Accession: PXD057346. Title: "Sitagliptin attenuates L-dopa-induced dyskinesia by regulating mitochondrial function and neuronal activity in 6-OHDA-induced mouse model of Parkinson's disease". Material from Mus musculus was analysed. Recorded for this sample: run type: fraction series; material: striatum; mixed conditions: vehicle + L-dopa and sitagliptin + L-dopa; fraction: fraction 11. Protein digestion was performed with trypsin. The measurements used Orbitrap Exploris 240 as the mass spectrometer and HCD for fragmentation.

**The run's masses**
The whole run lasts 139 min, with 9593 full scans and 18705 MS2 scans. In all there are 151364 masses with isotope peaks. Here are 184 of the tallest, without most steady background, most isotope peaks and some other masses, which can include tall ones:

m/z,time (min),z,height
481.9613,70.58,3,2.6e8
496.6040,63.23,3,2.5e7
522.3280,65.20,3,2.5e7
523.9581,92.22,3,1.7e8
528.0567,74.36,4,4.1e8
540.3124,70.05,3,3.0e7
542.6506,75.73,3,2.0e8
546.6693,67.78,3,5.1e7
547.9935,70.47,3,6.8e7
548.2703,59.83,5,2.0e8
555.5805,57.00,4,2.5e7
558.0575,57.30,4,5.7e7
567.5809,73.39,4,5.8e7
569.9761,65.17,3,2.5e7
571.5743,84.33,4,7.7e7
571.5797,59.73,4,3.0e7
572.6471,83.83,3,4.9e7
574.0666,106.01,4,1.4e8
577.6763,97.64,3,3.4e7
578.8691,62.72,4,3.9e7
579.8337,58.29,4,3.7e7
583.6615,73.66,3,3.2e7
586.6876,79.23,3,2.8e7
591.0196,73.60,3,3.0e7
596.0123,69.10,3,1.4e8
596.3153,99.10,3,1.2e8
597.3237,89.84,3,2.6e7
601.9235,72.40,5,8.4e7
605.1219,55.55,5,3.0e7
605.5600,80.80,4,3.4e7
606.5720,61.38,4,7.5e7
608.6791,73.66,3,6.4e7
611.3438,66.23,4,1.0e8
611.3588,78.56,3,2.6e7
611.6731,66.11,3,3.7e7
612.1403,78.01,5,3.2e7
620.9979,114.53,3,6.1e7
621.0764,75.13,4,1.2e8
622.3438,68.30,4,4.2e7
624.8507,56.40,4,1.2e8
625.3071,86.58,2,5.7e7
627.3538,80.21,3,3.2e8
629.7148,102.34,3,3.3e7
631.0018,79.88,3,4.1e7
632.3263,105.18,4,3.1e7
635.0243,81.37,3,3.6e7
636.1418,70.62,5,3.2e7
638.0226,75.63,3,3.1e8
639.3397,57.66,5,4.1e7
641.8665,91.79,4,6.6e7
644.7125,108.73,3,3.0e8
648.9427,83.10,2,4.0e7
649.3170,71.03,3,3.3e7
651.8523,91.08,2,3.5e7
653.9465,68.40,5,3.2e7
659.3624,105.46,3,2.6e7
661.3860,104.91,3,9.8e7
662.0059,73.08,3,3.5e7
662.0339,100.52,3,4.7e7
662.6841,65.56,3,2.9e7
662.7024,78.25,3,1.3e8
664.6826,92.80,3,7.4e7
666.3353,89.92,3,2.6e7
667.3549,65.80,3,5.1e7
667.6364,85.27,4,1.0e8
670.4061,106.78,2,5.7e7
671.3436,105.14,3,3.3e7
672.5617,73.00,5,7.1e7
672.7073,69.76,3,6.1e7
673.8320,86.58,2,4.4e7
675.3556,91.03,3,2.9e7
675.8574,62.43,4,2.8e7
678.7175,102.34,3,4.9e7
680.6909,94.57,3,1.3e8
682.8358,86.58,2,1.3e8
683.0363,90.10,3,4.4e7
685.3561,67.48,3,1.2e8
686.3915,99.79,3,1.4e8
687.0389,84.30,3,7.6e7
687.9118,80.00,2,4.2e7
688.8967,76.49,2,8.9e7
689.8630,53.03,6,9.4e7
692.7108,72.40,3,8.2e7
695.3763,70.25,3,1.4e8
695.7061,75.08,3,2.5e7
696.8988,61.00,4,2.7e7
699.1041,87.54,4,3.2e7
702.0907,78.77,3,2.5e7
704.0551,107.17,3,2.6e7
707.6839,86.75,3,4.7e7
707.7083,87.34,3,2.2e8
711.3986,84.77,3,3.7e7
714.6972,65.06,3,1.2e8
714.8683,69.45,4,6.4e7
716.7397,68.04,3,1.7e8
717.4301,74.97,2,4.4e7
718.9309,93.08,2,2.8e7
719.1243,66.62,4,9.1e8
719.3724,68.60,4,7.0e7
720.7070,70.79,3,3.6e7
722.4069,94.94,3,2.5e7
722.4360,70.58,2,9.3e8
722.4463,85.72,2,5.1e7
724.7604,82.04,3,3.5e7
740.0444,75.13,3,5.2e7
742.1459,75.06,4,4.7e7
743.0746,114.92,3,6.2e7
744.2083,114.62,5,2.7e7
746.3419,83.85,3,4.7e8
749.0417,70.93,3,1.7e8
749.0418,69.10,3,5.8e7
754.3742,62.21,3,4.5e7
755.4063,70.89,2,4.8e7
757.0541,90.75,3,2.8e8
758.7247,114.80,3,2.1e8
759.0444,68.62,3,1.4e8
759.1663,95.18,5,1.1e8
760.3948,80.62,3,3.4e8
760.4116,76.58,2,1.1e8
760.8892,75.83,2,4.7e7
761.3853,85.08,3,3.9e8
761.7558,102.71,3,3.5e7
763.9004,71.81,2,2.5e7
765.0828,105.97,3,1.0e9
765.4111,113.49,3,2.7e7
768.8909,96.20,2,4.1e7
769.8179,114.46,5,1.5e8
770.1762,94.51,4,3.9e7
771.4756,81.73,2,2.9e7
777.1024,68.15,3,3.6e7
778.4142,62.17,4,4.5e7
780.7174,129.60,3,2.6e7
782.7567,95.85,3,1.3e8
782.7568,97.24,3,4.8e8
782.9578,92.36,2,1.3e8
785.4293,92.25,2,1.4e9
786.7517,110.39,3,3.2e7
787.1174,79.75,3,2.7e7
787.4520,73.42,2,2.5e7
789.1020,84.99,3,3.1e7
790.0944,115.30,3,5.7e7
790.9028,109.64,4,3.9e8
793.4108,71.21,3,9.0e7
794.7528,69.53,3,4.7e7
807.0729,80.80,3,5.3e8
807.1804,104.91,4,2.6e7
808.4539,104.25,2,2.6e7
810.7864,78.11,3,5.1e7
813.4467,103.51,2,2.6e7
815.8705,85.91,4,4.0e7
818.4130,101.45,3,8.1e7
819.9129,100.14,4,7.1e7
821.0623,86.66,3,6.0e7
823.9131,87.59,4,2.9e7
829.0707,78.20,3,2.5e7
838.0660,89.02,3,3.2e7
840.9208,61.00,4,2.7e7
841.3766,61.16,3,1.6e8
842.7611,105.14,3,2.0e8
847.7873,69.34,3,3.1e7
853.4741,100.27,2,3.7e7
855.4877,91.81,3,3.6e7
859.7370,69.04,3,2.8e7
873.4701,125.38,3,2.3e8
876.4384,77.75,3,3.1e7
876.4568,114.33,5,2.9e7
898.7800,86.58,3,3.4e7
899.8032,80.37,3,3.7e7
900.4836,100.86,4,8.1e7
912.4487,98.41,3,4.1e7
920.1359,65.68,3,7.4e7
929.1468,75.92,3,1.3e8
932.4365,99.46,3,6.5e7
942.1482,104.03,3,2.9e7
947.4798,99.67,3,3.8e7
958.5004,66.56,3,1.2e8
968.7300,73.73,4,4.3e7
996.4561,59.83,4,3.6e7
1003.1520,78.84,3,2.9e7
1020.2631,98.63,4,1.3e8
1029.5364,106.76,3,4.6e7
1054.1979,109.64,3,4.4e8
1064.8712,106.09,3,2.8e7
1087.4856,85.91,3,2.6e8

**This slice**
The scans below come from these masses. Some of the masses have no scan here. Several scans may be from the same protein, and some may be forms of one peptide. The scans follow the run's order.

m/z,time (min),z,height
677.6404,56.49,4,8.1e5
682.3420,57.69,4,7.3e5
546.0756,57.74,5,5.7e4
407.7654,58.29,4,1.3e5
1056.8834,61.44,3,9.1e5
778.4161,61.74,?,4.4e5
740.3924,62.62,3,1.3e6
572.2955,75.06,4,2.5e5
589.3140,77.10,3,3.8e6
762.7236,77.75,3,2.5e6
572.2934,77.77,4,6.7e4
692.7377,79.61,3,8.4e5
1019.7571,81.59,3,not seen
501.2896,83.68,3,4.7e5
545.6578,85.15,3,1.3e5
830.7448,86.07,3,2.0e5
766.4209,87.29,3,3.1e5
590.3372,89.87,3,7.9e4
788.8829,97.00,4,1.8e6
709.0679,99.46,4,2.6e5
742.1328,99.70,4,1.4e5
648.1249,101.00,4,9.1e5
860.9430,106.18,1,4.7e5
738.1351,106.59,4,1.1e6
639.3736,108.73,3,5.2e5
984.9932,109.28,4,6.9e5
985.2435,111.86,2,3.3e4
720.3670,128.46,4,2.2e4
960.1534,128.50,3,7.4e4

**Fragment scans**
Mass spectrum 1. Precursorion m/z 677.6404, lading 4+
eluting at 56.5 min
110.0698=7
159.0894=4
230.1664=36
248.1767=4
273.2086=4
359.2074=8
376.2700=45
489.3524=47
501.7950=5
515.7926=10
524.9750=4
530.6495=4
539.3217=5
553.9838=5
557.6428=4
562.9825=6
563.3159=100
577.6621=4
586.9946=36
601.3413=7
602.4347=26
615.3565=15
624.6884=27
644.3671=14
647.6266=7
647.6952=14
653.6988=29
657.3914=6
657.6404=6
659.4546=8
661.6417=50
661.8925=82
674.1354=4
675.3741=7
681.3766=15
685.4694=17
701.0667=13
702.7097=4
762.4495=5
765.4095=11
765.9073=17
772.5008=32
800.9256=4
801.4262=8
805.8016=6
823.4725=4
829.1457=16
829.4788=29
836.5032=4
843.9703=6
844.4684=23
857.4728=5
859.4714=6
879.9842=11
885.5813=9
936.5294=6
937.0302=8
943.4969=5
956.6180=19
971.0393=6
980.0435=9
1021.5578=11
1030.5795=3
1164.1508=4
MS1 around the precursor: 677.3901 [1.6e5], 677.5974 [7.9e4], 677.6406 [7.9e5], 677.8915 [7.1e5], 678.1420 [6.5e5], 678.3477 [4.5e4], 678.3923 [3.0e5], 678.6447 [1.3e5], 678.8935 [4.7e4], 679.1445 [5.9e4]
Peaks accounted for:
cleaved tag	230.17
b1+	359.21
y1+	376.27
y2+	489.35
b5++	515.79
b8+++	524.98
b9+++	563.32
b10+++	586.99
int(K[TMT6plex]NE)	601.34
y3+	602.43
b11+++	624.69
b12+++	653.70
parent-CH4SO++++	661.64
parent-CH4SO++++ iso1	661.89
y4-CH4SO+	685.47
b13+++	702.71
y5-CH4SO+	772.50
y5+	836.50
b9++	844.47
b10++	879.98
y6-CH4SO+	885.58
b11++	936.53
b11++ iso1	937.03
y7-CH4SO+	956.62
b12-H2O++	971.04
b12++	980.04
b5+	1030.58
Putative IDs:
- [TMT6plex]-EAK[TMT6plex]NEAK[TMT6plex]NDALSM[Oxidation]IIK[TMT6plex] - 99%
Protein: Ubiquitin carboxyl-terminal hydrolase 9X (Usp9x, P70398)

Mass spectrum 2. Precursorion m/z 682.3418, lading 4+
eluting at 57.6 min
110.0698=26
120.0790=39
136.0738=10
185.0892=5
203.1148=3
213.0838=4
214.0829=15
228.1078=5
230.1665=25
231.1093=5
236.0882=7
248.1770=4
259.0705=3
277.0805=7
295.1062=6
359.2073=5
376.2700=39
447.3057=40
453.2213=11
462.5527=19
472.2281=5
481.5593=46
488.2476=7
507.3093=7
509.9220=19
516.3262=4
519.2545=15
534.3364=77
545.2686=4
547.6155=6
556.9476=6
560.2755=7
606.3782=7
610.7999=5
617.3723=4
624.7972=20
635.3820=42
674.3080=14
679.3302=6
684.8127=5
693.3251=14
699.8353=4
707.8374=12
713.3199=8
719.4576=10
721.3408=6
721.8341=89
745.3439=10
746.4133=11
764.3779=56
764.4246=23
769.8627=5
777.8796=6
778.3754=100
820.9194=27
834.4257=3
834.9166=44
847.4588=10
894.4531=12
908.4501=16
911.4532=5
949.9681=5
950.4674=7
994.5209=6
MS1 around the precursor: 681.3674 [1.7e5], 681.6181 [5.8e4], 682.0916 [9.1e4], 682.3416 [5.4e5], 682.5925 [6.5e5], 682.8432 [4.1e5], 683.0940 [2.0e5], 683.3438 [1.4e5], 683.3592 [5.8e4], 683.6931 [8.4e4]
Peaks accounted for:
H immonium	110.07
F immonium	120.08
cleaved tag	230.17
int(M[Oxidation]E-H2O)	259.07
int(M[Oxidation]E)	277.08
int(FM[Oxidation])	295.11
b1+	359.21
y1+	376.27
y2+	447.31
b10+++	462.55
b11+++	481.56
b2+	488.25
y3-H2O+	516.33
b12+++	519.25
y3+	534.34
b3+	545.27
b13+++	556.95
b8++	560.28
y4-H2O+	617.37
b9++	624.80
y4+	635.38
b4+	674.31
b10-NH3++	684.81
b10++	693.33
b11-NH3++	713.32
b11++	721.83
b5+	745.34
y5-H2O+	746.41
y5+	764.42
b12-NH3++	769.86
b12++	778.38
b13++	834.92
y6-CH4SO+	847.46
b14++	908.45
y6+	911.45
y7-CH4SO+	994.52
Putative IDs:
- [TMT6plex]-EEGEAFAREHGLIFM[Oxidation]ETSAK[TMT6plex] - 99%
Protein: Ras-related protein Rab-2A (Rab2a, P53994) (or a close relative)

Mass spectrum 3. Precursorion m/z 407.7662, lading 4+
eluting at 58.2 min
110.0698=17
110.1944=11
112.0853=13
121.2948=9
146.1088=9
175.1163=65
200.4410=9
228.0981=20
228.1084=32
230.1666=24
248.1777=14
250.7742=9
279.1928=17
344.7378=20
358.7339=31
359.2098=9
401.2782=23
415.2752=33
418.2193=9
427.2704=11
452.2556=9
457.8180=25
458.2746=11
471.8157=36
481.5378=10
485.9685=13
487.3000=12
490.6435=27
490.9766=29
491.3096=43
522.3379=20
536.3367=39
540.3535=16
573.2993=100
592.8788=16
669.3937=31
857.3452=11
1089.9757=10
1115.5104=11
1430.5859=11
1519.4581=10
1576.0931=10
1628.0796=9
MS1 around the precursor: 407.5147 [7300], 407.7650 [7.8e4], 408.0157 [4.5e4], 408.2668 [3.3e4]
Peaks accounted for:
R-NH3 immonium	112.09
y1+	175.12
cleaved tag	230.17
y4++	279.19
b2++	358.73
b1+	359.21
b3++	415.28
y3-NH3+	427.27
b4++	471.82
b5++	536.34
y4-NH3+	540.35
b6++	592.88
y5-NH3+	669.39
Putative IDs:
- [TMT6plex]-EK[TMT6plex]LLELIRR - 99%
Protein: Ubiquitin carboxyl-terminal hydrolase 9X (Usp9x, P70398) (or a close relative)

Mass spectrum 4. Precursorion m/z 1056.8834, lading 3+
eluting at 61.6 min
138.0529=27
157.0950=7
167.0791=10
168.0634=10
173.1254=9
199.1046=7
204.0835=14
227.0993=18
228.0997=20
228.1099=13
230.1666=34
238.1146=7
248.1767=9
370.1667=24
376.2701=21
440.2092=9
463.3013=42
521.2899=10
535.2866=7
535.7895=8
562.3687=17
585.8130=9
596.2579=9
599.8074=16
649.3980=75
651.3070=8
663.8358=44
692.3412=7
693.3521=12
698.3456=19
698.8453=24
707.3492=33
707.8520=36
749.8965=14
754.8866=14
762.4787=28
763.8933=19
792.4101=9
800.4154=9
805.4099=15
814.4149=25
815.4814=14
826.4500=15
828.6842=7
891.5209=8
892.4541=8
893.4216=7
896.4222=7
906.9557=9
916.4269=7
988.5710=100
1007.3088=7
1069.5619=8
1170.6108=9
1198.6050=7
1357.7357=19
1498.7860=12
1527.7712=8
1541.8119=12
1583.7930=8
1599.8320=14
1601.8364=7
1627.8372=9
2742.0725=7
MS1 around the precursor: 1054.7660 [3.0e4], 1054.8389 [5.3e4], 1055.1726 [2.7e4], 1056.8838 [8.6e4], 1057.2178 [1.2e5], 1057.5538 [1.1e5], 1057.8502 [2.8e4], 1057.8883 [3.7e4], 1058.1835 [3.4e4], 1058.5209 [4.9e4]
Peaks accounted for:
int(TP)	199.10
int(PE)	227.10
cleaved tag	230.17
int(PSAN)	370.17
y1+	376.27
int(PSPSA)	440.21
y2+	463.30
b8++	535.29
b8++ iso1	535.79
y3+	562.37
int(PSANPE)	596.26
b9++	599.81
y4+	649.40
b10++	663.84
b11-H2O++	698.35
b11-H2O++ iso1	698.85
b11++	707.35
b11++ iso1	707.85
b12-H2O++	754.89
y5+	762.48
b12++	763.89
b13-H2O++	805.41
b13++	814.41
b6-NH3+	826.45
y6+	891.52
y7+	988.57
b8+	1069.56
a9+	1170.61
b9+	1198.61
y11+	1357.74
y13+	1541.81
a13+	1599.83
b13+	1627.84
Putative IDs:
- [TMT6plex]-TREGGLPEEQSLTPSPSANPEISVSK[TMT6plex] - 99%
Protein: LIM and calponin homology domains-containing protein 1 (Limch1, Q3UH68)

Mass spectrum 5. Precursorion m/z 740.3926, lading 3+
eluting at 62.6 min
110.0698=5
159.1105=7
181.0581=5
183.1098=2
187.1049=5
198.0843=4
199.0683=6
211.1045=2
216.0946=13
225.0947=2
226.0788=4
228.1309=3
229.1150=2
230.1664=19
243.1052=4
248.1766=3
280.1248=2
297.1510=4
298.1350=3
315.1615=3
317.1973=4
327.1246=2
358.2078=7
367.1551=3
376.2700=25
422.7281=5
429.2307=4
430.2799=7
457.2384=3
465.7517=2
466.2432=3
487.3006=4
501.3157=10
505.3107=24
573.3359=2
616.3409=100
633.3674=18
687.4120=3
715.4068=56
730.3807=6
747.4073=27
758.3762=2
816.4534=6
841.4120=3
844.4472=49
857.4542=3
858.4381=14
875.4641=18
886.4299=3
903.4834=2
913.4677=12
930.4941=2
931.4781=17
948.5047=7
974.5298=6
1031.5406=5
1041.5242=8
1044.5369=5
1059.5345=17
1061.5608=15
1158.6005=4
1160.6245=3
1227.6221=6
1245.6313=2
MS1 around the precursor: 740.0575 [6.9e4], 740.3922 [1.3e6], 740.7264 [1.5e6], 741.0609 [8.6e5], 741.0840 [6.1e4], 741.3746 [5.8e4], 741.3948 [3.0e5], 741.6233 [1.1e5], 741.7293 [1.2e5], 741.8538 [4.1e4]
Peaks accounted for:
int(VS-CO)	159.11
int(VS)	187.10
int(SQ-H2O)	198.08
int(VE-H2O)	211.10
int(SQ)	216.09
int(QV)	228.13
int(VE)	229.12
cleaved tag	230.17
int(QN)	243.11
int(SQV-H2O)	297.15
int(SQV)	315.16
b1+	317.20
y1+	376.27
y5-H2O++	429.23
b2+	430.28
y2-H2O+	487.30
b3+	501.32
y2+	505.31
b4+	616.34
y3+	633.37
a5+	687.41
b5+	715.41
y4-NH3+	730.38
y4+	747.41
a6+	816.45
b6+	844.45
y5-H2O+	857.45
y5-NH3+	858.44
y5+	875.46
a7+	903.48
b7-H2O+	913.47
b7+	931.48
y6+	974.53
a8+	1031.54
b8-H2O+	1041.52
y7-NH3+	1044.54
b8+	1059.53
y7+	1061.56
b9+	1158.60
y8+	1160.62
b10-H2O+	1227.62
b10+	1245.63
Putative IDs:
- [TMT6plex]-SLADVESQVSVQNQEK[TMT6plex] - 99%
Protein: Golgb1 protein (Golgb1, B2RWW2)

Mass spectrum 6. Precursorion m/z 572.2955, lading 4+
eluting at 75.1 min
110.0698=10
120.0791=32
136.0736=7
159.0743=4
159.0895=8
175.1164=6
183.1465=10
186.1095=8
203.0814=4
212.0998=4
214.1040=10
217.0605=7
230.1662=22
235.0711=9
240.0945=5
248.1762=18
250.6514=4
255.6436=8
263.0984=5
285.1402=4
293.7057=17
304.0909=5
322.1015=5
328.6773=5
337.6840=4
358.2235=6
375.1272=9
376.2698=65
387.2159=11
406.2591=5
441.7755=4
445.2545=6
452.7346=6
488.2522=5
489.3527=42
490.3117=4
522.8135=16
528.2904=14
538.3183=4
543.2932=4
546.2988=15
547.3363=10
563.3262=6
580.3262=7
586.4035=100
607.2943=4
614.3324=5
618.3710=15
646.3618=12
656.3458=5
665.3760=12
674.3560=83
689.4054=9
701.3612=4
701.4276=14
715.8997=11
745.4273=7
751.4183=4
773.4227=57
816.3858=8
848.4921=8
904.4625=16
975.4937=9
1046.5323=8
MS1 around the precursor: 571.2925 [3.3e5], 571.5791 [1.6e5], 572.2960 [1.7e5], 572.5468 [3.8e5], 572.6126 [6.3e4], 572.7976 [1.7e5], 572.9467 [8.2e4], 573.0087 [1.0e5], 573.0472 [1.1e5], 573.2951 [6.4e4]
Peaks accounted for:
F immonium	120.08
int(AS)	159.07
int(MA)	203.08
int(SM[Oxidation]-H2O)	217.06
cleaved tag	230.17
int(SM[Oxidation])	235.07
int(FD)	263.10
y3++	293.71
int(SM[Oxidation]S-H2O)	304.09
int(SM[Oxidation]S)	322.10
b1+	358.22
y1+	376.27
b2+	445.25
y2+	489.35
b3-H2O+	528.29
b3+	546.30
y3+	586.40
a4+	646.36
b4+	674.36
y4+	701.43
a5+	745.43
b5+	773.42
y5+	848.49
b6+	904.46
b7+	975.49
b8+	1046.53
Putative IDs:
- [TMT6plex]-QSTQVMAASM[Oxidation]SAFDPLK[TMT6plex] - 99%
Protein: TFG protein (Tfg, Q9Z1A1)

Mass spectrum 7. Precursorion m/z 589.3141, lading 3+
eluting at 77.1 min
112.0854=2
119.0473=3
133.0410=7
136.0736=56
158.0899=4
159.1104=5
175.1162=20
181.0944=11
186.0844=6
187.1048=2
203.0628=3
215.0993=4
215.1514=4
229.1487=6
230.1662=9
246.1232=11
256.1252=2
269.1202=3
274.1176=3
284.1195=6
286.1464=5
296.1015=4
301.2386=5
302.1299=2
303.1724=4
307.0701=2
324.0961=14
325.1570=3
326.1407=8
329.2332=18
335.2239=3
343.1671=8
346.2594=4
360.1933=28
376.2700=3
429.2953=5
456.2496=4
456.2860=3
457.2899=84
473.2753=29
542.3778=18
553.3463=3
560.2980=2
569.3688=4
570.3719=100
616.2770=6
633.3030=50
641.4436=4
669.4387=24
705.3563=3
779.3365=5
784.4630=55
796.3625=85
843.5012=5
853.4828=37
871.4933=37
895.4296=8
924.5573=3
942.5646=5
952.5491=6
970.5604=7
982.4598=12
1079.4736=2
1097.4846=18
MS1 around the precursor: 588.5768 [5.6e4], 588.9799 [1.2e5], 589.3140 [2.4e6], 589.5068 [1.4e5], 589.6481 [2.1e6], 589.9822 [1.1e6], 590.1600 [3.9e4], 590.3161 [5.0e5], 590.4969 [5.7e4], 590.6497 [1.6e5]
Peaks accounted for:
R-NH3 immonium	112.09
C(cam) immonium	133.04
Y immonium	136.07
y1-NH3+	158.09
int(SV-CO)	159.11
y1+	175.12
int(GQ)	186.08
int(SV)	187.10
int(DS)	203.06
int(VD)	215.10
cleaved tag	230.17
int(C[Carbamidomethyl]I-CO)	246.12
int(C[Carbamidomethyl]I)	274.12
int(VDS-H2O)	284.12
y2-NH3+	286.15
int(YC[Carbamidomethyl]-CO)	296.10
a1+	301.24
int(VDS)	302.13
y2+	303.17
int(YC[Carbamidomethyl])	324.10
b1+	329.23
y3-NH3+	343.17
y3+	360.19
a2+	429.30
y4-NH3+	456.25
b2+	457.29
y4+	473.28
a3+	542.38
b3-NH3+	553.35
b3+	570.37
y5-NH3+	616.28
y5+	633.30
a4+	641.44
b4+	669.44
y6-NH3+	779.34
b5+	784.46
y6+	796.36
a6+	843.50
b6-H2O+	853.48
b6+	871.49
y7+	895.43
a7+	942.56
b7-H2O+	952.55
b7+	970.56
y8+	982.46
y9-H2O+	1079.47
y9+	1097.48
Putative IDs:
- [TMT6plex]-VQLVDSVYC[Carbamidomethyl]IGQR - 99%
Protein: Cytoplasmic protein NCK2 (Nck2, O55033)

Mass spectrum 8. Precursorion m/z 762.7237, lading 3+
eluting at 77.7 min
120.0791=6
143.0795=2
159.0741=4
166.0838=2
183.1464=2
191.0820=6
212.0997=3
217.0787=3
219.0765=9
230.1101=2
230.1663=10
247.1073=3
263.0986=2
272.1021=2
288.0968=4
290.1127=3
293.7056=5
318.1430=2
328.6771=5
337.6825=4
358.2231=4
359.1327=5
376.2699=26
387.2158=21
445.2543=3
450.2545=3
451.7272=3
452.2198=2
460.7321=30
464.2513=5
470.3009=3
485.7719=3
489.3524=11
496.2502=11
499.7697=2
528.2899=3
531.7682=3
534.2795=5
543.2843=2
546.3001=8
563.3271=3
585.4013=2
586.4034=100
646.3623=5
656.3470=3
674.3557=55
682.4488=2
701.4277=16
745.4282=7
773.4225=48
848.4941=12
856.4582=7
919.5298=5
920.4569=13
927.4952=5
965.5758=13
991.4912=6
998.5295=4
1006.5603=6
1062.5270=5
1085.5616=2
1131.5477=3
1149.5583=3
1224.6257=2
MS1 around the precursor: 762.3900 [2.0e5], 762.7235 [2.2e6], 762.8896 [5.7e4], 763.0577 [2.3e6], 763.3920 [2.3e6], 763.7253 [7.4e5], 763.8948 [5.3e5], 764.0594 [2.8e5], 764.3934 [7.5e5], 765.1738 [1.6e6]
The same neutral mass as scan 6, in a different charge state, but 3 min later. A modification may sit on another residue here, which would move the fragments between the two sites. The peaks in common include scan 6's b4+, b5+, y1+, y2+, y3+, y3++, y4+ and y5+.
Peaks accounted for:
F immonium	120.08
int(AA)	143.08
int(AS)	159.07
int(M[Oxidation]A-CO)	191.08
int(TQ-H2O)	212.10
int(M[Oxidation]A)	219.08
int(TQ)	230.11
cleaved tag	230.17
int(VM[Oxidation])	247.11
int(FD)	263.10
int(M[Oxidation]AA)	290.11
y3++	293.71
int(VM[Oxidation]A)	318.14
b1+	358.22
y1+	376.27
b2+	445.25
y2+	489.35
b3-H2O+	528.29
b3+	546.30
y3+	586.40
a4+	646.36
b4-H2O+	656.35
b4+	674.36
y4+	701.43
a5+	745.43
b5+	773.42
y5+	848.49
b6-CH4SO+	856.46
y6+	919.53
b6+	920.46
b7-CH4SO+	927.50
b7+	991.49
b8-CH4SO+	998.53
y7+	1006.56
b8+	1062.53
b9-CH4SO+	1085.56
b9-H2O+	1131.55
b9+	1149.56
y9+	1224.63
Putative IDs:
- [TMT6plex]-QSTQVM[Oxidation]AASMSAFDPLK[TMT6plex] - 99%
Protein: TFG protein (Tfg, Q9Z1A1)

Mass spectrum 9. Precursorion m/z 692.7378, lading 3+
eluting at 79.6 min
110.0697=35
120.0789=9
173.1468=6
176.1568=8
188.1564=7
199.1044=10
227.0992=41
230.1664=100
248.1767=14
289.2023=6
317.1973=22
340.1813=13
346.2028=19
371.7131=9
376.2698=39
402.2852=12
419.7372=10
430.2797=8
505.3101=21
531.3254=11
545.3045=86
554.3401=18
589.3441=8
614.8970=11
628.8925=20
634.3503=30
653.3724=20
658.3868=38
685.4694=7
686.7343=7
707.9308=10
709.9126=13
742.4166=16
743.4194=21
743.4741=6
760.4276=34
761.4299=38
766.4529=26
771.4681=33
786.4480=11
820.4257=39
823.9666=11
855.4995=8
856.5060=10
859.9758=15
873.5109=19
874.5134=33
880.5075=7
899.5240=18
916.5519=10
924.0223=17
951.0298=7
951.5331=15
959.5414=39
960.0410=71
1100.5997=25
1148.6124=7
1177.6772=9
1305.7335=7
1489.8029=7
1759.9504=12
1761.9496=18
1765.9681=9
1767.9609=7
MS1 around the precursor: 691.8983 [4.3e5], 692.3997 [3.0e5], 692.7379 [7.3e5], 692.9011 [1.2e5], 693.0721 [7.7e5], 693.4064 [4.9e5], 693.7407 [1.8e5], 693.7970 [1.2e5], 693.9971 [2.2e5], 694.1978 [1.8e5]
Peaks accounted for:
cleaved tag	230.17
a1+	289.20
b1+	317.20
y1+	376.27
a2+	402.29
b2+	430.28
y2+	505.31
b3+	545.30
y5++	589.34
b7++	628.89
y3+	634.35
y6++	653.37
b4+	658.39
parent-H2O+++	686.73
y7++	709.91
a5+	743.47
y8++	766.45
b5+	771.47
b9++	786.45
y4+	820.43
y9++	823.97
y10++	880.51
b6+	899.52
y5+	1177.68
y6+	1305.73
Putative IDs:
- [TMT6plex]-SIDLIQK[TMT6plex]WEEK[TMT6plex] - 99%
Protein: Choline-phosphate cytidylyltransferase A (Pcyt1a, P49586)

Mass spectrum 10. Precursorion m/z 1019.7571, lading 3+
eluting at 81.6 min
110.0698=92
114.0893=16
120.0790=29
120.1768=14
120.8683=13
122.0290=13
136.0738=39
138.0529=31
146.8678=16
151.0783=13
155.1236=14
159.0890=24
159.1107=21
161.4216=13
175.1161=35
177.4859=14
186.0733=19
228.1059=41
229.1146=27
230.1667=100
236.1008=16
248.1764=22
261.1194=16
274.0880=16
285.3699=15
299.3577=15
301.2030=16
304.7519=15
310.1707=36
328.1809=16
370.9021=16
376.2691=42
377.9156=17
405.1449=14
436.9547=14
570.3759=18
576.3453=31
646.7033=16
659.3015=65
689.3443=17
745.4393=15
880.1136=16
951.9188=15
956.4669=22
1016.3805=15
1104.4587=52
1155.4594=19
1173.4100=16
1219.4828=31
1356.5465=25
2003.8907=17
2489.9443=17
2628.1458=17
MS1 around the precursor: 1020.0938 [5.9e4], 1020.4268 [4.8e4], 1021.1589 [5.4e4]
Peaks accounted for:
H immonium	110.07
a1+	114.09
Y immonium	136.07
y1+	175.12
b2+	229.11
b3-H2O+	310.17
b3+	328.18
y5+	659.30
y9+	1104.46
y10+	1219.48
y11+	1356.55
Putative IDs:
- [Acetyl]-VSVMNTVDTSHEDMIHDAQMDYYGTR - 60%
Protein: Protein SEC13 homolog (Sec13, Q9D1M0), if the peptide is right

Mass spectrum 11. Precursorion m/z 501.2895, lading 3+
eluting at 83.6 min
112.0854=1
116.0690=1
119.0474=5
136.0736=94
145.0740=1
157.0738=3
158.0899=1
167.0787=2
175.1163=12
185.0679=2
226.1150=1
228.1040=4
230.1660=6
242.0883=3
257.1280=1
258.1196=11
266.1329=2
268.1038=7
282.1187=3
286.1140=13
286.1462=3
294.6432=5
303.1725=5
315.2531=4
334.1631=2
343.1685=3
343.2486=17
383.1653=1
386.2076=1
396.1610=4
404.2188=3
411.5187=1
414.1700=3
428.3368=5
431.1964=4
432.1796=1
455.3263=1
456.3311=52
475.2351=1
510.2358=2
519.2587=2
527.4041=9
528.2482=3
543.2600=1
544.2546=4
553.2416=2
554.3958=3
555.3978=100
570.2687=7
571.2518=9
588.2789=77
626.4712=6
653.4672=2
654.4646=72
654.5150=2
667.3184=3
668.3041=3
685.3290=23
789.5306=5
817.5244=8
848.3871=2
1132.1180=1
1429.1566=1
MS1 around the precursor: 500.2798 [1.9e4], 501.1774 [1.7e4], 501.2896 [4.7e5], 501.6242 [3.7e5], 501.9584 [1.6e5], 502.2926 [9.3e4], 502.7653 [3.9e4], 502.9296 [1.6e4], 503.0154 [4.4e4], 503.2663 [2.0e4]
Peaks accounted for: nothing assigned
Putative IDs: no reliable match

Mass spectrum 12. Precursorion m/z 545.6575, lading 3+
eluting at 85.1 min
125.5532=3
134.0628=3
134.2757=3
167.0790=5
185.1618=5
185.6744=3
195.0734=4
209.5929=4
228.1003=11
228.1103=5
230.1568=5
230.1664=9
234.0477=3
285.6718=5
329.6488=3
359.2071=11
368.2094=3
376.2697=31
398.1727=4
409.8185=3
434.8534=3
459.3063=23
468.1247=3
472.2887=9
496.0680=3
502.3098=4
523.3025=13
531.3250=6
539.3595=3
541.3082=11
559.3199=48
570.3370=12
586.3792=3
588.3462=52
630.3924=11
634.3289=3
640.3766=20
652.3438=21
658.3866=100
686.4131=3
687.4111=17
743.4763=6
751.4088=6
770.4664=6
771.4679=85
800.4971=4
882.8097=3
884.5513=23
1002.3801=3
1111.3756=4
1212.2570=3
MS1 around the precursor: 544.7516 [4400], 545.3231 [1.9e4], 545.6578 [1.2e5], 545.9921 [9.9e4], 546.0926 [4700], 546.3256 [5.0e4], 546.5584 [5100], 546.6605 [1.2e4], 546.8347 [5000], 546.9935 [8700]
Peaks accounted for:
cleaved tag	230.17
b1+	359.21
y1+	376.27
y2-CH4SO+	459.31
b2+	472.29
y2+	523.30
a3+	531.33
b3-H2O+	541.31
b3+	559.32
y3-CH4SO+	588.35
a4+	630.39
y3-H2O+	634.33
b4-H2O+	640.38
y3+	652.34
b4+	658.39
y4-CH4SO+	687.41
a5+	743.48
y4+	751.41
b5+	771.47
y5-CH4SO+	800.50
b6+	884.55
Putative IDs:
- [TMT6plex]-ELSVLLVEM[Oxidation]K[TMT6plex] - 99%
Protein: Golgb1 protein (Golgb1, B2RWW2)

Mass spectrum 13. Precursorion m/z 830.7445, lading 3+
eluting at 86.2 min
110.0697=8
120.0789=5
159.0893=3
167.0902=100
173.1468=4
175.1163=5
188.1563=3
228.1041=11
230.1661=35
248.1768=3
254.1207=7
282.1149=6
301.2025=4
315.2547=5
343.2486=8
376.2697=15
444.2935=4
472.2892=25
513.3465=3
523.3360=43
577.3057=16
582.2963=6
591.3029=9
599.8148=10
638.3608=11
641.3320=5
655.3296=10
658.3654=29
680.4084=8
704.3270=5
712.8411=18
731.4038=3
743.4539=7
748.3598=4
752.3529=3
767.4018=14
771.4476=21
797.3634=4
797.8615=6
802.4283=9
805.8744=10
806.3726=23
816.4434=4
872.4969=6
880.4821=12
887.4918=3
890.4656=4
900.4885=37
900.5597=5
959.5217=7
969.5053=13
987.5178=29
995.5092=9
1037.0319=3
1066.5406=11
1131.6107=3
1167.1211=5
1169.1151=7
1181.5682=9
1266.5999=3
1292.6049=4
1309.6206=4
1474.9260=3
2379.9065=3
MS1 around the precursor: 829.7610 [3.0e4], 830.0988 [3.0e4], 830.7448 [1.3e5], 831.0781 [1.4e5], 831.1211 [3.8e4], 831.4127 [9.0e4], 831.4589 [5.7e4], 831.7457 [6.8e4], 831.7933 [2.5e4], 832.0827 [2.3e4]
Peaks accounted for: nothing assigned
Putative IDs: not identified

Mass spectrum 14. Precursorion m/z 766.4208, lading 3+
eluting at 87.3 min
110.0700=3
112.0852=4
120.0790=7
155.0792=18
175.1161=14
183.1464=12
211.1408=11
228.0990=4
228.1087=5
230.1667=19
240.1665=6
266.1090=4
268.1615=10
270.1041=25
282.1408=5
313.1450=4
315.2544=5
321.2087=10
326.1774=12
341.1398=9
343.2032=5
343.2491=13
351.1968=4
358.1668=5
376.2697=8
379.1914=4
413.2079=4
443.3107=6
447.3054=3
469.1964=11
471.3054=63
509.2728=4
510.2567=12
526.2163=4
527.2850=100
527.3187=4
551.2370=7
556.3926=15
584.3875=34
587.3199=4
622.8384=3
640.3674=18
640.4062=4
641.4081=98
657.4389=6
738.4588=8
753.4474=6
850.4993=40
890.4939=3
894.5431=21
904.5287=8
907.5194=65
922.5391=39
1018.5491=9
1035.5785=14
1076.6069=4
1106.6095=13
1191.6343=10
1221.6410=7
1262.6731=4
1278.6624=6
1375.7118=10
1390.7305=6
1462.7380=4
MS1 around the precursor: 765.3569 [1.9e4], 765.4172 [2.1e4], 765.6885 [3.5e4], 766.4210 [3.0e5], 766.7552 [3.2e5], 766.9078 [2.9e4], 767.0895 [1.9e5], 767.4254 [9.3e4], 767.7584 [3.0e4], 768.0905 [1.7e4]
Peaks accounted for:
R-NH3 immonium	112.09
int(GP)	155.08
y1+	175.12
int(PL-CO)	183.15
int(PL)	211.14
cleaved tag	230.17
int(IGP)	268.16
int(PGD)	270.10
int(PPS)	282.14
a1+	315.25
y3-NH3+	326.18
int(PGDA)	341.14
y3+	343.20
b1+	343.25
int(PPSP)	379.19
y4-NH3+	413.21
a2+	443.31
int(PGDAQ)	469.20
b2+	471.31
y5-H2O+	509.27
y5-NH3+	510.26
int(PGDAQG)	526.22
y5+	527.29
int(PPSPGD)	551.24
a3+	556.39
b3+	584.39
y6+	640.37
b4+	641.41
b5+	738.46
y7+	753.45
y8+	850.50
y9-NH3+	890.49
a7+	894.54
b7-H2O+	904.53
y9+	907.52
b7+	922.54
y10-NH3+	1018.55
y10+	1035.58
b9+	1076.61
y11+	1106.61
b10+	1191.63
y12+	1221.64
b11+	1262.67
y13+	1278.66
y14+	1375.71
b12+	1390.73
y15+	1462.74
Putative IDs:
- [TMT6plex]-LQIGPPSPGDAQGPLLPSPAR - 99%
Protein: Nck-associated protein 5-like (Nckap5l, Q6GQX2)

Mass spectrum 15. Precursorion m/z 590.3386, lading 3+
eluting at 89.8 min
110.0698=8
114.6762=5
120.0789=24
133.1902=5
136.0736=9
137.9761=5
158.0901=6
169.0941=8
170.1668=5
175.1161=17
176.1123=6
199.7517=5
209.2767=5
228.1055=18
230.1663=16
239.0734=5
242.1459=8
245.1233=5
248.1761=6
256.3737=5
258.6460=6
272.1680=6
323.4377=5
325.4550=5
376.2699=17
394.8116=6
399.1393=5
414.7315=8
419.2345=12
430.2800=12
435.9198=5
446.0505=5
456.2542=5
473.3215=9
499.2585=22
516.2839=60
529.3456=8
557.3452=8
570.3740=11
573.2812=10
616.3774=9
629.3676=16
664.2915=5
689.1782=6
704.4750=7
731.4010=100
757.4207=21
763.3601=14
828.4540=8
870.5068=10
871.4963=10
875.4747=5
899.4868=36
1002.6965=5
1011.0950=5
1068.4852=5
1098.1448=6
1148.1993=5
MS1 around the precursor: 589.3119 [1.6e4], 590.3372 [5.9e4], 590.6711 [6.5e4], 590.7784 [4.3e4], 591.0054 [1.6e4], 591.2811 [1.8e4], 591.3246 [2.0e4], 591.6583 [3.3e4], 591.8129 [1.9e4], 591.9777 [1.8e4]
Peaks accounted for:
F immonium	120.08
y1-NH3+	158.09
int(PA)	169.09
y1+	175.12
cleaved tag	230.17
int(LQ)	242.15
int(PF)	245.12
y4++	258.65
y3+	419.23
b2+	430.28
y4-NH3+	499.26
y4+	516.28
b3+	529.35
b4+	616.38
y5+	629.37
b5+	731.40
y6+	757.42
b6+	828.45
y7+	870.51
a7+	871.50
b7+	899.49
Putative IDs:
- [TMT6plex]-VTVSDPALQIPPFR - 90%
Protein: RNA helicase aquarius (Aqr, Q8CFQ3)

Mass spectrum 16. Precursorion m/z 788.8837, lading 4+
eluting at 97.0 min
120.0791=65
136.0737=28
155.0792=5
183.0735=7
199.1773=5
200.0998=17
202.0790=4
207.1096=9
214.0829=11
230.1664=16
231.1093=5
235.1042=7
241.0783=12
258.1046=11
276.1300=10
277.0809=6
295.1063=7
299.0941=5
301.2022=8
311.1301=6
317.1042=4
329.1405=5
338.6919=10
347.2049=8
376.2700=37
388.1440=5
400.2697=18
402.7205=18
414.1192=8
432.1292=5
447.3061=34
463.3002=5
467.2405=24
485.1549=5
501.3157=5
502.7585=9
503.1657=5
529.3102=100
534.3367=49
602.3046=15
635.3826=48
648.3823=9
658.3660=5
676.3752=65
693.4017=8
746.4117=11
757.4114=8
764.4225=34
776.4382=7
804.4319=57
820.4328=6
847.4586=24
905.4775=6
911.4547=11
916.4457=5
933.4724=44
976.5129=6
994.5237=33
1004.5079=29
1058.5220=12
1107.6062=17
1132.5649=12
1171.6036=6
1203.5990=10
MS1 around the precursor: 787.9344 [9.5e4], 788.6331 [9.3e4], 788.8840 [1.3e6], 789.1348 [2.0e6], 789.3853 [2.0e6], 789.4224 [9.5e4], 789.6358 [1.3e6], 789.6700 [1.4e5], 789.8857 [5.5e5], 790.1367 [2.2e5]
Peaks accounted for:
F immonium	120.08
Y immonium	136.07
int(AQ)	200.10
int(NS)	202.08
int(AY-CO)	207.11
cleaved tag	230.17
int(AY)	235.10
int(QE)	258.10
int(FQ)	276.13
int(M[Oxidation]E)	277.08
int(FM[Oxidation])	295.11
int(DNS-H2O)	299.09
b1+	301.20
int(QEA-H2O)	311.13
int(DNS)	317.10
int(QEA)	329.14
y1+	376.27
b2+	400.27
int(DDNS)	432.13
y2+	447.31
a3+	501.32
b3+	529.31
y3+	534.34
y4+	635.38
a4+	648.38
b4-H2O+	658.37
b4+	676.38
y5-H2O+	746.41
y5+	764.42
a5+	776.44
b5+	804.43
y6-CH4SO+	847.46
a6+	905.48
y6+	911.45
b6-NH3+	916.45
b6+	933.47
a7+	976.51
y7-CH4SO+	994.52
b7+	1004.51
y7+	1058.52
y8-CH4SO+	1107.61
b8+	1132.56
y8+	1171.60
b9+	1203.60
Putative IDs:
- [TMT6plex]-AVEFQEAQAYADDNSLLFM[Oxidation]ETSAK[TMT6plex] - 99%
Protein: Ras-related protein Rab-5C (Rab5c, P35278)

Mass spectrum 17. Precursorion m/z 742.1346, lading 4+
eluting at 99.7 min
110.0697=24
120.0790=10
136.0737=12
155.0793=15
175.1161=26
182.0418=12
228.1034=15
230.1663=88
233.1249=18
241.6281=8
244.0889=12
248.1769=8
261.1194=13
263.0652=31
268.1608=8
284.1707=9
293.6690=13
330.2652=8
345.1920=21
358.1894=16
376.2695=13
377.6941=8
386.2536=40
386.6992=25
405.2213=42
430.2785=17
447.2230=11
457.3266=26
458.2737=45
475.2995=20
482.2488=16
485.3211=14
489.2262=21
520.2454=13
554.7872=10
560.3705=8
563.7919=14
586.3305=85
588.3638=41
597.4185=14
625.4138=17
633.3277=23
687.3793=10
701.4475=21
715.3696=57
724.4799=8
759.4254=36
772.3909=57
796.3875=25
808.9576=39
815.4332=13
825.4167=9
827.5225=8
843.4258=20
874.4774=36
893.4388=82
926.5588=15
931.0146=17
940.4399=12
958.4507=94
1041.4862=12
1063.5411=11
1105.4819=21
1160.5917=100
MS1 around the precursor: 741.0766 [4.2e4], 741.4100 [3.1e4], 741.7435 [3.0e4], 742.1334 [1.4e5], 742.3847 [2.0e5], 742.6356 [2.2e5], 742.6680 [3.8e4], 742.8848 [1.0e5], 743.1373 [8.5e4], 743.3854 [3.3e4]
Peaks accounted for:
Y immonium	136.07
int(PG)	155.08
y1+	175.12
cleaved tag	230.17
int(PY-CO)	233.12
int(GAD)	244.09
int(PY)	261.12
int(DM[Oxidation])	263.07
int(PGL)	268.16
b1+	345.19
y3+	405.22
a2+	430.28
y7++	447.22
int(VK[TMT6plex])	457.33
b2+	458.27
int(PYLD)	489.23
y4+	520.25
b3+	586.33
int(MVK[TMT6plex])	588.36
int(K[TMT6plex]PGL)	625.41
y5+	633.33
a4+	687.38
int(LMVK[TMT6plex])	701.45
b4+	715.37
y11++	759.43
b5+	772.39
y6+	796.39
y12++	808.96
a6+	815.43
b6-H2O+	825.42
b6+	843.43
y13++	874.48
y7+	893.44
y14++	931.01
b7-H2O+	940.44
b7+	958.45
b8-CH4SO+	1041.49
y9+	1063.54
b8+	1105.48
y10+	1160.59
Putative IDs:
- [TMT6plex]-DIQEGADM[Oxidation]LMVK[TMT6plex]PGLPYLDMVR - 99%
Protein: Delta-aminolevulinic acid dehydratase (Alad, P10518)

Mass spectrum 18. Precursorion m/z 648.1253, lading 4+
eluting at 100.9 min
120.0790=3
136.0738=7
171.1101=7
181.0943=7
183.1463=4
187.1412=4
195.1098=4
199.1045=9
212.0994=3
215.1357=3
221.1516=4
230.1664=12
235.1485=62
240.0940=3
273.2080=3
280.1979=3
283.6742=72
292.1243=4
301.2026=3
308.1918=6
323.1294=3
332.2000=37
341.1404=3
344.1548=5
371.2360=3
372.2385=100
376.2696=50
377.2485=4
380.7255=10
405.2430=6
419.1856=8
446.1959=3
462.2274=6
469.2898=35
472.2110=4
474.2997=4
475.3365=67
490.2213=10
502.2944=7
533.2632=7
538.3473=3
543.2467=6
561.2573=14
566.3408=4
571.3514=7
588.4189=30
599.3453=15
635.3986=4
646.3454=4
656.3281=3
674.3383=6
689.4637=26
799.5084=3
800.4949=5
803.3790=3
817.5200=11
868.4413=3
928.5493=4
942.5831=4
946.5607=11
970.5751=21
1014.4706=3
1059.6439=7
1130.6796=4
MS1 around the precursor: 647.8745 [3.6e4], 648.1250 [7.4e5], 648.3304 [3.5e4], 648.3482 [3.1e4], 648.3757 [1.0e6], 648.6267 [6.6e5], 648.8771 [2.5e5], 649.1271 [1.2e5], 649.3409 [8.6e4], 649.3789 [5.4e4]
Peaks accounted for:
Y immonium	136.07
int(PT-CO)	171.11
int(PT-H2O)	181.09
int(TL-CO)	187.14
int(PP)	195.11
int(PT)	199.10
int(TL)	215.14
cleaved tag	230.17
a1+	273.21
int(YGA)	292.12
b1+	301.20
int(PPI)	308.19
b2+	372.24
y1+	376.27
int(PPPI)	405.24
int(PTYG)	419.19
b3+	469.29
y2+	475.34
int(PTYGA)	490.22
int(PPPPI)	502.29
a4+	538.35
int(PTYGAA)	561.26
b4+	566.34
y3+	588.42
int(PPPPPI)	599.35
y4+	689.46
y5-H2O+	799.51
y5-NH3+	800.49
y5+	817.52
y6-H2O+	928.55
a8+	942.58
y6+	946.56
b8+	970.58
y7+	1059.64
y8+	1130.68
Putative IDs:
- [TMT6plex]-AAPPPPPIPTYGAALEQTLVK[TMT6plex] - 99%
Protein: RNA binding protein fox-1 homolog 3 (Rbfox3, Q8BIF2)

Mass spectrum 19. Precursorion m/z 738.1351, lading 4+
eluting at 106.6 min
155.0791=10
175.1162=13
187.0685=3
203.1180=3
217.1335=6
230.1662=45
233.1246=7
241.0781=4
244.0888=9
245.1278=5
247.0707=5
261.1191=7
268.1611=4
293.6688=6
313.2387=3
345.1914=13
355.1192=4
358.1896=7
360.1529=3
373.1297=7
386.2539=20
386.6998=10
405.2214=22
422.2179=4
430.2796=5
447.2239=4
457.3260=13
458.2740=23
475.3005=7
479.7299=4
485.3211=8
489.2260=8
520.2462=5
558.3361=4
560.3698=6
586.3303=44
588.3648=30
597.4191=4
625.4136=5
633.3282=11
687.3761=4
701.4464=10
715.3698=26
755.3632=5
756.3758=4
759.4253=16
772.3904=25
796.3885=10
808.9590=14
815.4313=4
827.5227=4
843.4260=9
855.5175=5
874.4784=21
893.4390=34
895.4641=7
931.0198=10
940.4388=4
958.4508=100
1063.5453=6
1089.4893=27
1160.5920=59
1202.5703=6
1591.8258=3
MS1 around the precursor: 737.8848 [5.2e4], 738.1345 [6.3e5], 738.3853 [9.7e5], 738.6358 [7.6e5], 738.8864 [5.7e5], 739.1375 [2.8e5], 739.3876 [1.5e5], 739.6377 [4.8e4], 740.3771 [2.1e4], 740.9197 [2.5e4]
Against scan 17, the neutral mass is about 16.00 Da lighter. Recurring here: scan 17's y7+, y7++, y9+, y10+, y11++, y12++, y13++ and y14++. Shifted by that mass: scan 17's b8+ to 1089.49.
Peaks accounted for:
int(PG)	155.08
y1+	175.12
int(EG)	187.07
int(ML-CO)	217.13
cleaved tag	230.17
int(PY-CO)	233.12
int(GAD)	244.09
int(ML)	245.13
int(DM)	247.07
int(PY)	261.12
int(PGL)	268.16
b1+	345.19
int(DML)	360.15
int(EGAD)	373.13
y3+	405.22
a2+	430.28
y7++	447.22
int(VK[TMT6plex])	457.33
b2+	458.27
int(PYLD)	489.23
y4+	520.25
a3+	558.34
b3+	586.33
int(MVK[TMT6plex])	588.36
int(K[TMT6plex]PGL)	625.41
y5+	633.33
a4+	687.38
int(LMVK[TMT6plex])	701.45
b4+	715.37
b5-NH3+	755.36
y11++	759.43
b5+	772.39
y6+	796.39
y12++	808.96
a6+	815.43
b6+	843.43
y13++	874.48
y7+	893.44
b12++	895.46
y14++	931.02
b7-H2O+	940.44
b7+	958.45
y9+	1063.55
b8+	1089.49
y10+	1160.59
b9+	1202.57
Putative IDs:
- [TMT6plex]-DIQEGADMLMVK[TMT6plex]PGLPYLDMVR - 99%
Protein: Delta-aminolevulinic acid dehydratase (Alad, P10518)

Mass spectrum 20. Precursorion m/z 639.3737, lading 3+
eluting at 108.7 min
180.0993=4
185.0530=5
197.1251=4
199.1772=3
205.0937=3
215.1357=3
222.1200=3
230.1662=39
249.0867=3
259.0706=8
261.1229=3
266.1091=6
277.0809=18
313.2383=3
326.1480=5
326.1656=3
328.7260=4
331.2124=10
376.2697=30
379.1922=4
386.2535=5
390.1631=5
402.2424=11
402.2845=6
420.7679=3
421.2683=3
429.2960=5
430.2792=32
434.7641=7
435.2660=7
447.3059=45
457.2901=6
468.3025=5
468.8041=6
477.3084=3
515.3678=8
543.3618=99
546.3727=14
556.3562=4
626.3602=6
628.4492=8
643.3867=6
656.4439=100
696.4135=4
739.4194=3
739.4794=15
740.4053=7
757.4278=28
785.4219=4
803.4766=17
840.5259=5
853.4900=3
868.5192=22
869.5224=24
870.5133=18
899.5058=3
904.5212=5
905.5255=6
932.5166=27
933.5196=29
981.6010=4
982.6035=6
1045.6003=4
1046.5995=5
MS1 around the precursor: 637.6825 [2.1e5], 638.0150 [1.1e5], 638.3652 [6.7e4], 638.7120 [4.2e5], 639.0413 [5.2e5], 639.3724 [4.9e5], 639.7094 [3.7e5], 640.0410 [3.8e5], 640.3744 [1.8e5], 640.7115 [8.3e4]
Peaks accounted for:
cleaved tag	230.17
y1+	376.27
a2+	402.28
y2-H2O+	429.30
b2+	430.28
y2+	447.31
a3+	515.37
b3+	543.36
b5+	739.48
Putative IDs:
- [TMT6plex]-ISIPVDMVSINAAK[TMT6plex] - 80%
- [TMT6plex]-ISIPVMDVSINAAK[TMT6plex] - 10%
The peaks leave doubt about the order of one residue pair.
Protein: Nebulin (Neb, A0A571BF58), if the peptide is right

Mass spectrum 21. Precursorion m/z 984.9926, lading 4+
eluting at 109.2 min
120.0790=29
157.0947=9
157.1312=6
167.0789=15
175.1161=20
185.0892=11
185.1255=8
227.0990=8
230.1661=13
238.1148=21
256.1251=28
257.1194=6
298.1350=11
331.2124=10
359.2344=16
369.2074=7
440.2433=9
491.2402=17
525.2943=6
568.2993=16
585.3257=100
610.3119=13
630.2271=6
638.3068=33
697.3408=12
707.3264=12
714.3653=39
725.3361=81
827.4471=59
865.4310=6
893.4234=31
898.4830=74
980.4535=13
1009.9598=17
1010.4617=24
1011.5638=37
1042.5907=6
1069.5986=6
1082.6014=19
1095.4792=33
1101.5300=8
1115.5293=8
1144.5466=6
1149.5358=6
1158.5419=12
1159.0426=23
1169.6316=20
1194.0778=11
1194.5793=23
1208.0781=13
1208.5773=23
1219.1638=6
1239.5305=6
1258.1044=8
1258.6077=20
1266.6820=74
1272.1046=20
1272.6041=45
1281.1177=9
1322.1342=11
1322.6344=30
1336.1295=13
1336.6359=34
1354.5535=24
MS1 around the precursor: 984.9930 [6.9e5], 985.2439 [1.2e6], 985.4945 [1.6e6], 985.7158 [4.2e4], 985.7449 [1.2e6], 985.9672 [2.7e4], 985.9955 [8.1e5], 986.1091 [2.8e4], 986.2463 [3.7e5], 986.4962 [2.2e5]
Peaks accounted for:
F immonium	120.08
int(SP-CO)	157.09
int(AL-CO)	157.13
int(SP-H2O)	167.08
y1+	175.12
int(SP)	185.09
int(AL)	185.13
int(EP)	227.10
cleaved tag	230.17
int(SPA-H2O)	238.11
int(SPA)	256.13
int(QQ)	257.12
int(PEA)	298.14
b1+	331.21
y3+	359.23
int(PSAL)	369.21
int(PSALA)	440.24
b2+	491.24
int(PLSVQ)	525.29
y5-NH3+	568.30
y5+	585.33
a3+	610.31
b3+	638.31
y6-NH3+	697.34
b4-H2O+	707.33
y6+	714.37
b4+	725.34
y7+	827.45
a6+	865.43
b6+	893.42
y8+	898.48
b7+	980.45
b16++	1009.96
b16++ iso1	1010.46
y9+	1011.56
y10+	1082.60
b8+	1095.48
b19-H2O++	1149.54
b19++	1158.54
b19++ iso1	1159.04
y11+	1169.63
b20++	1208.08
b20++ iso1	1208.58
b10+	1239.53
y12+	1266.68
b21++	1272.10
b21++ iso1	1272.60
b22++	1336.13
b22++ iso1	1336.64
b11+	1354.55
Putative IDs:
- [TMT6plex]-TC[Carbamidomethyl]FSPASDGSDFTFLRPLSVQQPSALALEPEALR - 99%
Protein: Protocadherin gamma-C5 (Pcdhgc5, Q91XW9)

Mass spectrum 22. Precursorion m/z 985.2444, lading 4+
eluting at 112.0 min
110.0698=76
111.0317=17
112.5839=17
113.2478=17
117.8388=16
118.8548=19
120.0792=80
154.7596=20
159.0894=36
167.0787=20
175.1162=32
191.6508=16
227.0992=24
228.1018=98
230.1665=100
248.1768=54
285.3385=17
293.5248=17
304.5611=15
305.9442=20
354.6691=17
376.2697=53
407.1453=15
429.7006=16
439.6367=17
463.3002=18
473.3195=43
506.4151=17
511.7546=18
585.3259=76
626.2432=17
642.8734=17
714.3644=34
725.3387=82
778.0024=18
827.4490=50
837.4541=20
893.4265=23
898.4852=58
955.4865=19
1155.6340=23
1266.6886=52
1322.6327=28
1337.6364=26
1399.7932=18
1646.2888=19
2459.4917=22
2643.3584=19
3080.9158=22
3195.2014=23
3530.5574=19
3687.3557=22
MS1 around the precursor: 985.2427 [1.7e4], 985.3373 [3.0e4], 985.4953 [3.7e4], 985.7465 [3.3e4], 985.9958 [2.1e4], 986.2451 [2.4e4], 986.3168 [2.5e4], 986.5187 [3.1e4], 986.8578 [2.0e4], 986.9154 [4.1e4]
Peaks accounted for:
F immonium	120.08
y1+	175.12
cleaved tag	230.17
y5+	585.33
y6+	714.36
b4+	725.34
y7+	827.45
b6+	893.43
y8+	898.49
y12+	1266.69
Putative IDs:
- [TMT6plex]-TC[Carbamidomethyl]FSPASDGSDFTFLRPLSVQQPSALALEPEALR selected as M+1 - 60%
Protein: Protocadherin gamma-C5 (Pcdhgc5, Q91XW9), if the peptide is right

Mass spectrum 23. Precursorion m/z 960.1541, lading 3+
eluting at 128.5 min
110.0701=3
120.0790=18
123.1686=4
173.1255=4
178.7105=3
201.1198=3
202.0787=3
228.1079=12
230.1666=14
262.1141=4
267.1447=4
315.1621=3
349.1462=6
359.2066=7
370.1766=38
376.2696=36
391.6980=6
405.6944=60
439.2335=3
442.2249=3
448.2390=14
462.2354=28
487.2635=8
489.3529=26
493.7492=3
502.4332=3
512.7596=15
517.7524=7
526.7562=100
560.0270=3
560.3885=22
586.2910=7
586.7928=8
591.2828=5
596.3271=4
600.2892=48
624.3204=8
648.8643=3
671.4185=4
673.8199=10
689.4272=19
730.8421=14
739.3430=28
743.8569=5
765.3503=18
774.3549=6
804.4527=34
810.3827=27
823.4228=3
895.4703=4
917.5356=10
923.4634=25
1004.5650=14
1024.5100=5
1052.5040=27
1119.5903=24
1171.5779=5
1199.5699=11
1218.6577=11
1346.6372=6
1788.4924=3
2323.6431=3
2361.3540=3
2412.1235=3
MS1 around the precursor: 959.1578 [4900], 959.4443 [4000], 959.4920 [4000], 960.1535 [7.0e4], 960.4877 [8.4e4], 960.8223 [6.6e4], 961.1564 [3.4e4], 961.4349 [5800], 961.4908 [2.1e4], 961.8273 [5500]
Peaks accounted for:
H immonium	110.07
F immonium	120.08
int(SL-CO)	173.13
int(SL)	201.12
int(NS)	202.08
cleaved tag	230.17
int(FN)	262.11
int(NSL)	315.16
int(FNS)	349.15
b1+	359.21
b4++	370.18
y1+	376.27
b5++	405.69
b6++	462.24
b2+	487.26
y2+	489.35
b7-H2O++	517.75
b7++	526.76
y3+	560.39
b8-H2O++	591.28
a3+	596.33
b8++	600.29
b3+	624.32
y4-H2O+	671.42
b9++	673.82
y4+	689.43
b10++	730.84
b4+	739.34
b11-H2O++	765.35
b11++	774.35
y5+	804.45
b5+	810.38
a6+	895.47
y6+	917.54
b6+	923.46
y7+	1004.57
a7+	1024.51
b7+	1052.50
y8+	1119.59
a8+	1171.58
b8+	1199.57
y9+	1218.66
b9+	1346.64
Putative IDs:
- [TMT6plex]-EQHDALEFFNSLVDSLDEALK[TMT6plex] - 99%
Protein: Ubiquitin carboxyl-terminal hydrolase 9X (Usp9x, P70398)

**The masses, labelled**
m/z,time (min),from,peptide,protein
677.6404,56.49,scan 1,[TMT6plex]-EAK[TMT6plex]NEAK[TMT6plex]NDALSM[Oxidation]IIK[TMT6plex],Usp9x
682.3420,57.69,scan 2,[TMT6plex]-EEGEAFAREHGLIFM[Oxidation]ETSAK[TMT6plex],Rab2a (or a close relative)
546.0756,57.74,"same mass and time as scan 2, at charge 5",[TMT6plex]-EEGEAFAREHGLIFM[Oxidation]ETSAK[TMT6plex],Rab2a (or a close relative)
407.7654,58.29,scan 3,[TMT6plex]-EK[TMT6plex]LLELIRR,Usp9x (or a close relative)
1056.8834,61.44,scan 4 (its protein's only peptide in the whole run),[TMT6plex]-TREGGLPEEQSLTPSPSANPEISVSK[TMT6plex],Limch1 (rests on one peptide)
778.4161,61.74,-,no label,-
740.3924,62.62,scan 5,[TMT6plex]-SLADVESQVSVQNQEK[TMT6plex],Golgb1
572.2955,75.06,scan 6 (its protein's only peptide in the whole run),[TMT6plex]-QSTQVMAASM[Oxidation]SAFDPLK[TMT6plex],Tfg (rests on one peptide)
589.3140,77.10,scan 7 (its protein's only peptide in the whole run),[TMT6plex]-VQLVDSVYC[Carbamidomethyl]IGQR,Nck2 (rests on one peptide)
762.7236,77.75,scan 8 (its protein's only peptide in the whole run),[TMT6plex]-QSTQVM[Oxidation]AASMSAFDPLK[TMT6plex],Tfg (rests on one peptide)
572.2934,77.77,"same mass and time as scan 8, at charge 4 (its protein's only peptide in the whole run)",[TMT6plex]-QSTQVM[Oxidation]AASMSAFDPLK[TMT6plex],Tfg (rests on one peptide)
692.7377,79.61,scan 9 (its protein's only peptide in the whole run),[TMT6plex]-SIDLIQK[TMT6plex]WEEK[TMT6plex],Pcyt1a (rests on one peptide)
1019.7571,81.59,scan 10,[Acetyl]-VSVMNTVDTSHEDMIHDAQMDYYGTR (uncertain),"Sec13, if the peptide is right"
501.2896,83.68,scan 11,no label,-
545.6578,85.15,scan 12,[TMT6plex]-ELSVLLVEM[Oxidation]K[TMT6plex],Golgb1
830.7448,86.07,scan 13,no label,-
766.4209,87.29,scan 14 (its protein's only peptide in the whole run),[TMT6plex]-LQIGPPSPGDAQGPLLPSPAR,Nckap5l (rests on one peptide)
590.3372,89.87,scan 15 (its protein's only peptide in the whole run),[TMT6plex]-VTVSDPALQIPPFR,Aqr (rests on one peptide)
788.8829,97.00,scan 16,[TMT6plex]-AVEFQEAQAYADDNSLLFM[Oxidation]ETSAK[TMT6plex],Rab5c
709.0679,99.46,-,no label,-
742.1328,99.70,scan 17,[TMT6plex]-DIQEGADM[Oxidation]LMVK[TMT6plex]PGLPYLDMVR,Alad
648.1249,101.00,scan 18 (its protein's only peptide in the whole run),[TMT6plex]-AAPPPPPIPTYGAALEQTLVK[TMT6plex],Rbfox3 (rests on one peptide)
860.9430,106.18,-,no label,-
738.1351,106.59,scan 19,[TMT6plex]-DIQEGADMLMVK[TMT6plex]PGLPYLDMVR,Alad
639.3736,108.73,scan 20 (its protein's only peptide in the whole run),[TMT6plex]-ISIPVDMVSINAAK[TMT6plex] (uncertain),"Neb, if the peptide is right (rests on one peptide)"
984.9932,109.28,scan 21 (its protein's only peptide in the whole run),[TMT6plex]-TC[Carbamidomethyl]FSPASDGSDFTFLRPLSVQQPSALALEPEALR,Pcdhgc5 (rests on one peptide)
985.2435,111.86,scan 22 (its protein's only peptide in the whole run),[TMT6plex]-TC[Carbamidomethyl]FSPASDGSDFTFLRPLSVQQPSALALEPEALR selected as M+1 (uncertain),"Pcdhgc5, if the peptide is right (rests on one peptide)"
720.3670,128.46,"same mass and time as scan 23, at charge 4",[TMT6plex]-EQHDALEFFNSLVDSLDEALK[TMT6plex],Usp9x
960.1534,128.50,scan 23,[TMT6plex]-EQHDALEFFNSLVDSLDEALK[TMT6plex],Usp9x

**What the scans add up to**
- Scans 1, 3 and 23: 3 peptides of Ubiquitin carboxyl-terminal hydrolase 9X (Usp9x, P70398). These scans cover residues 297-312, 485-493 and 1682-1702 of its 2559 residues. 1 of the peptides could also come from a close relative.
- Scans 5 and 12: 2 peptides of Golgb1 protein (Golgb1, B2RWW2). These scans cover residues 568-577 and 1508-1523 of its 3238 residues.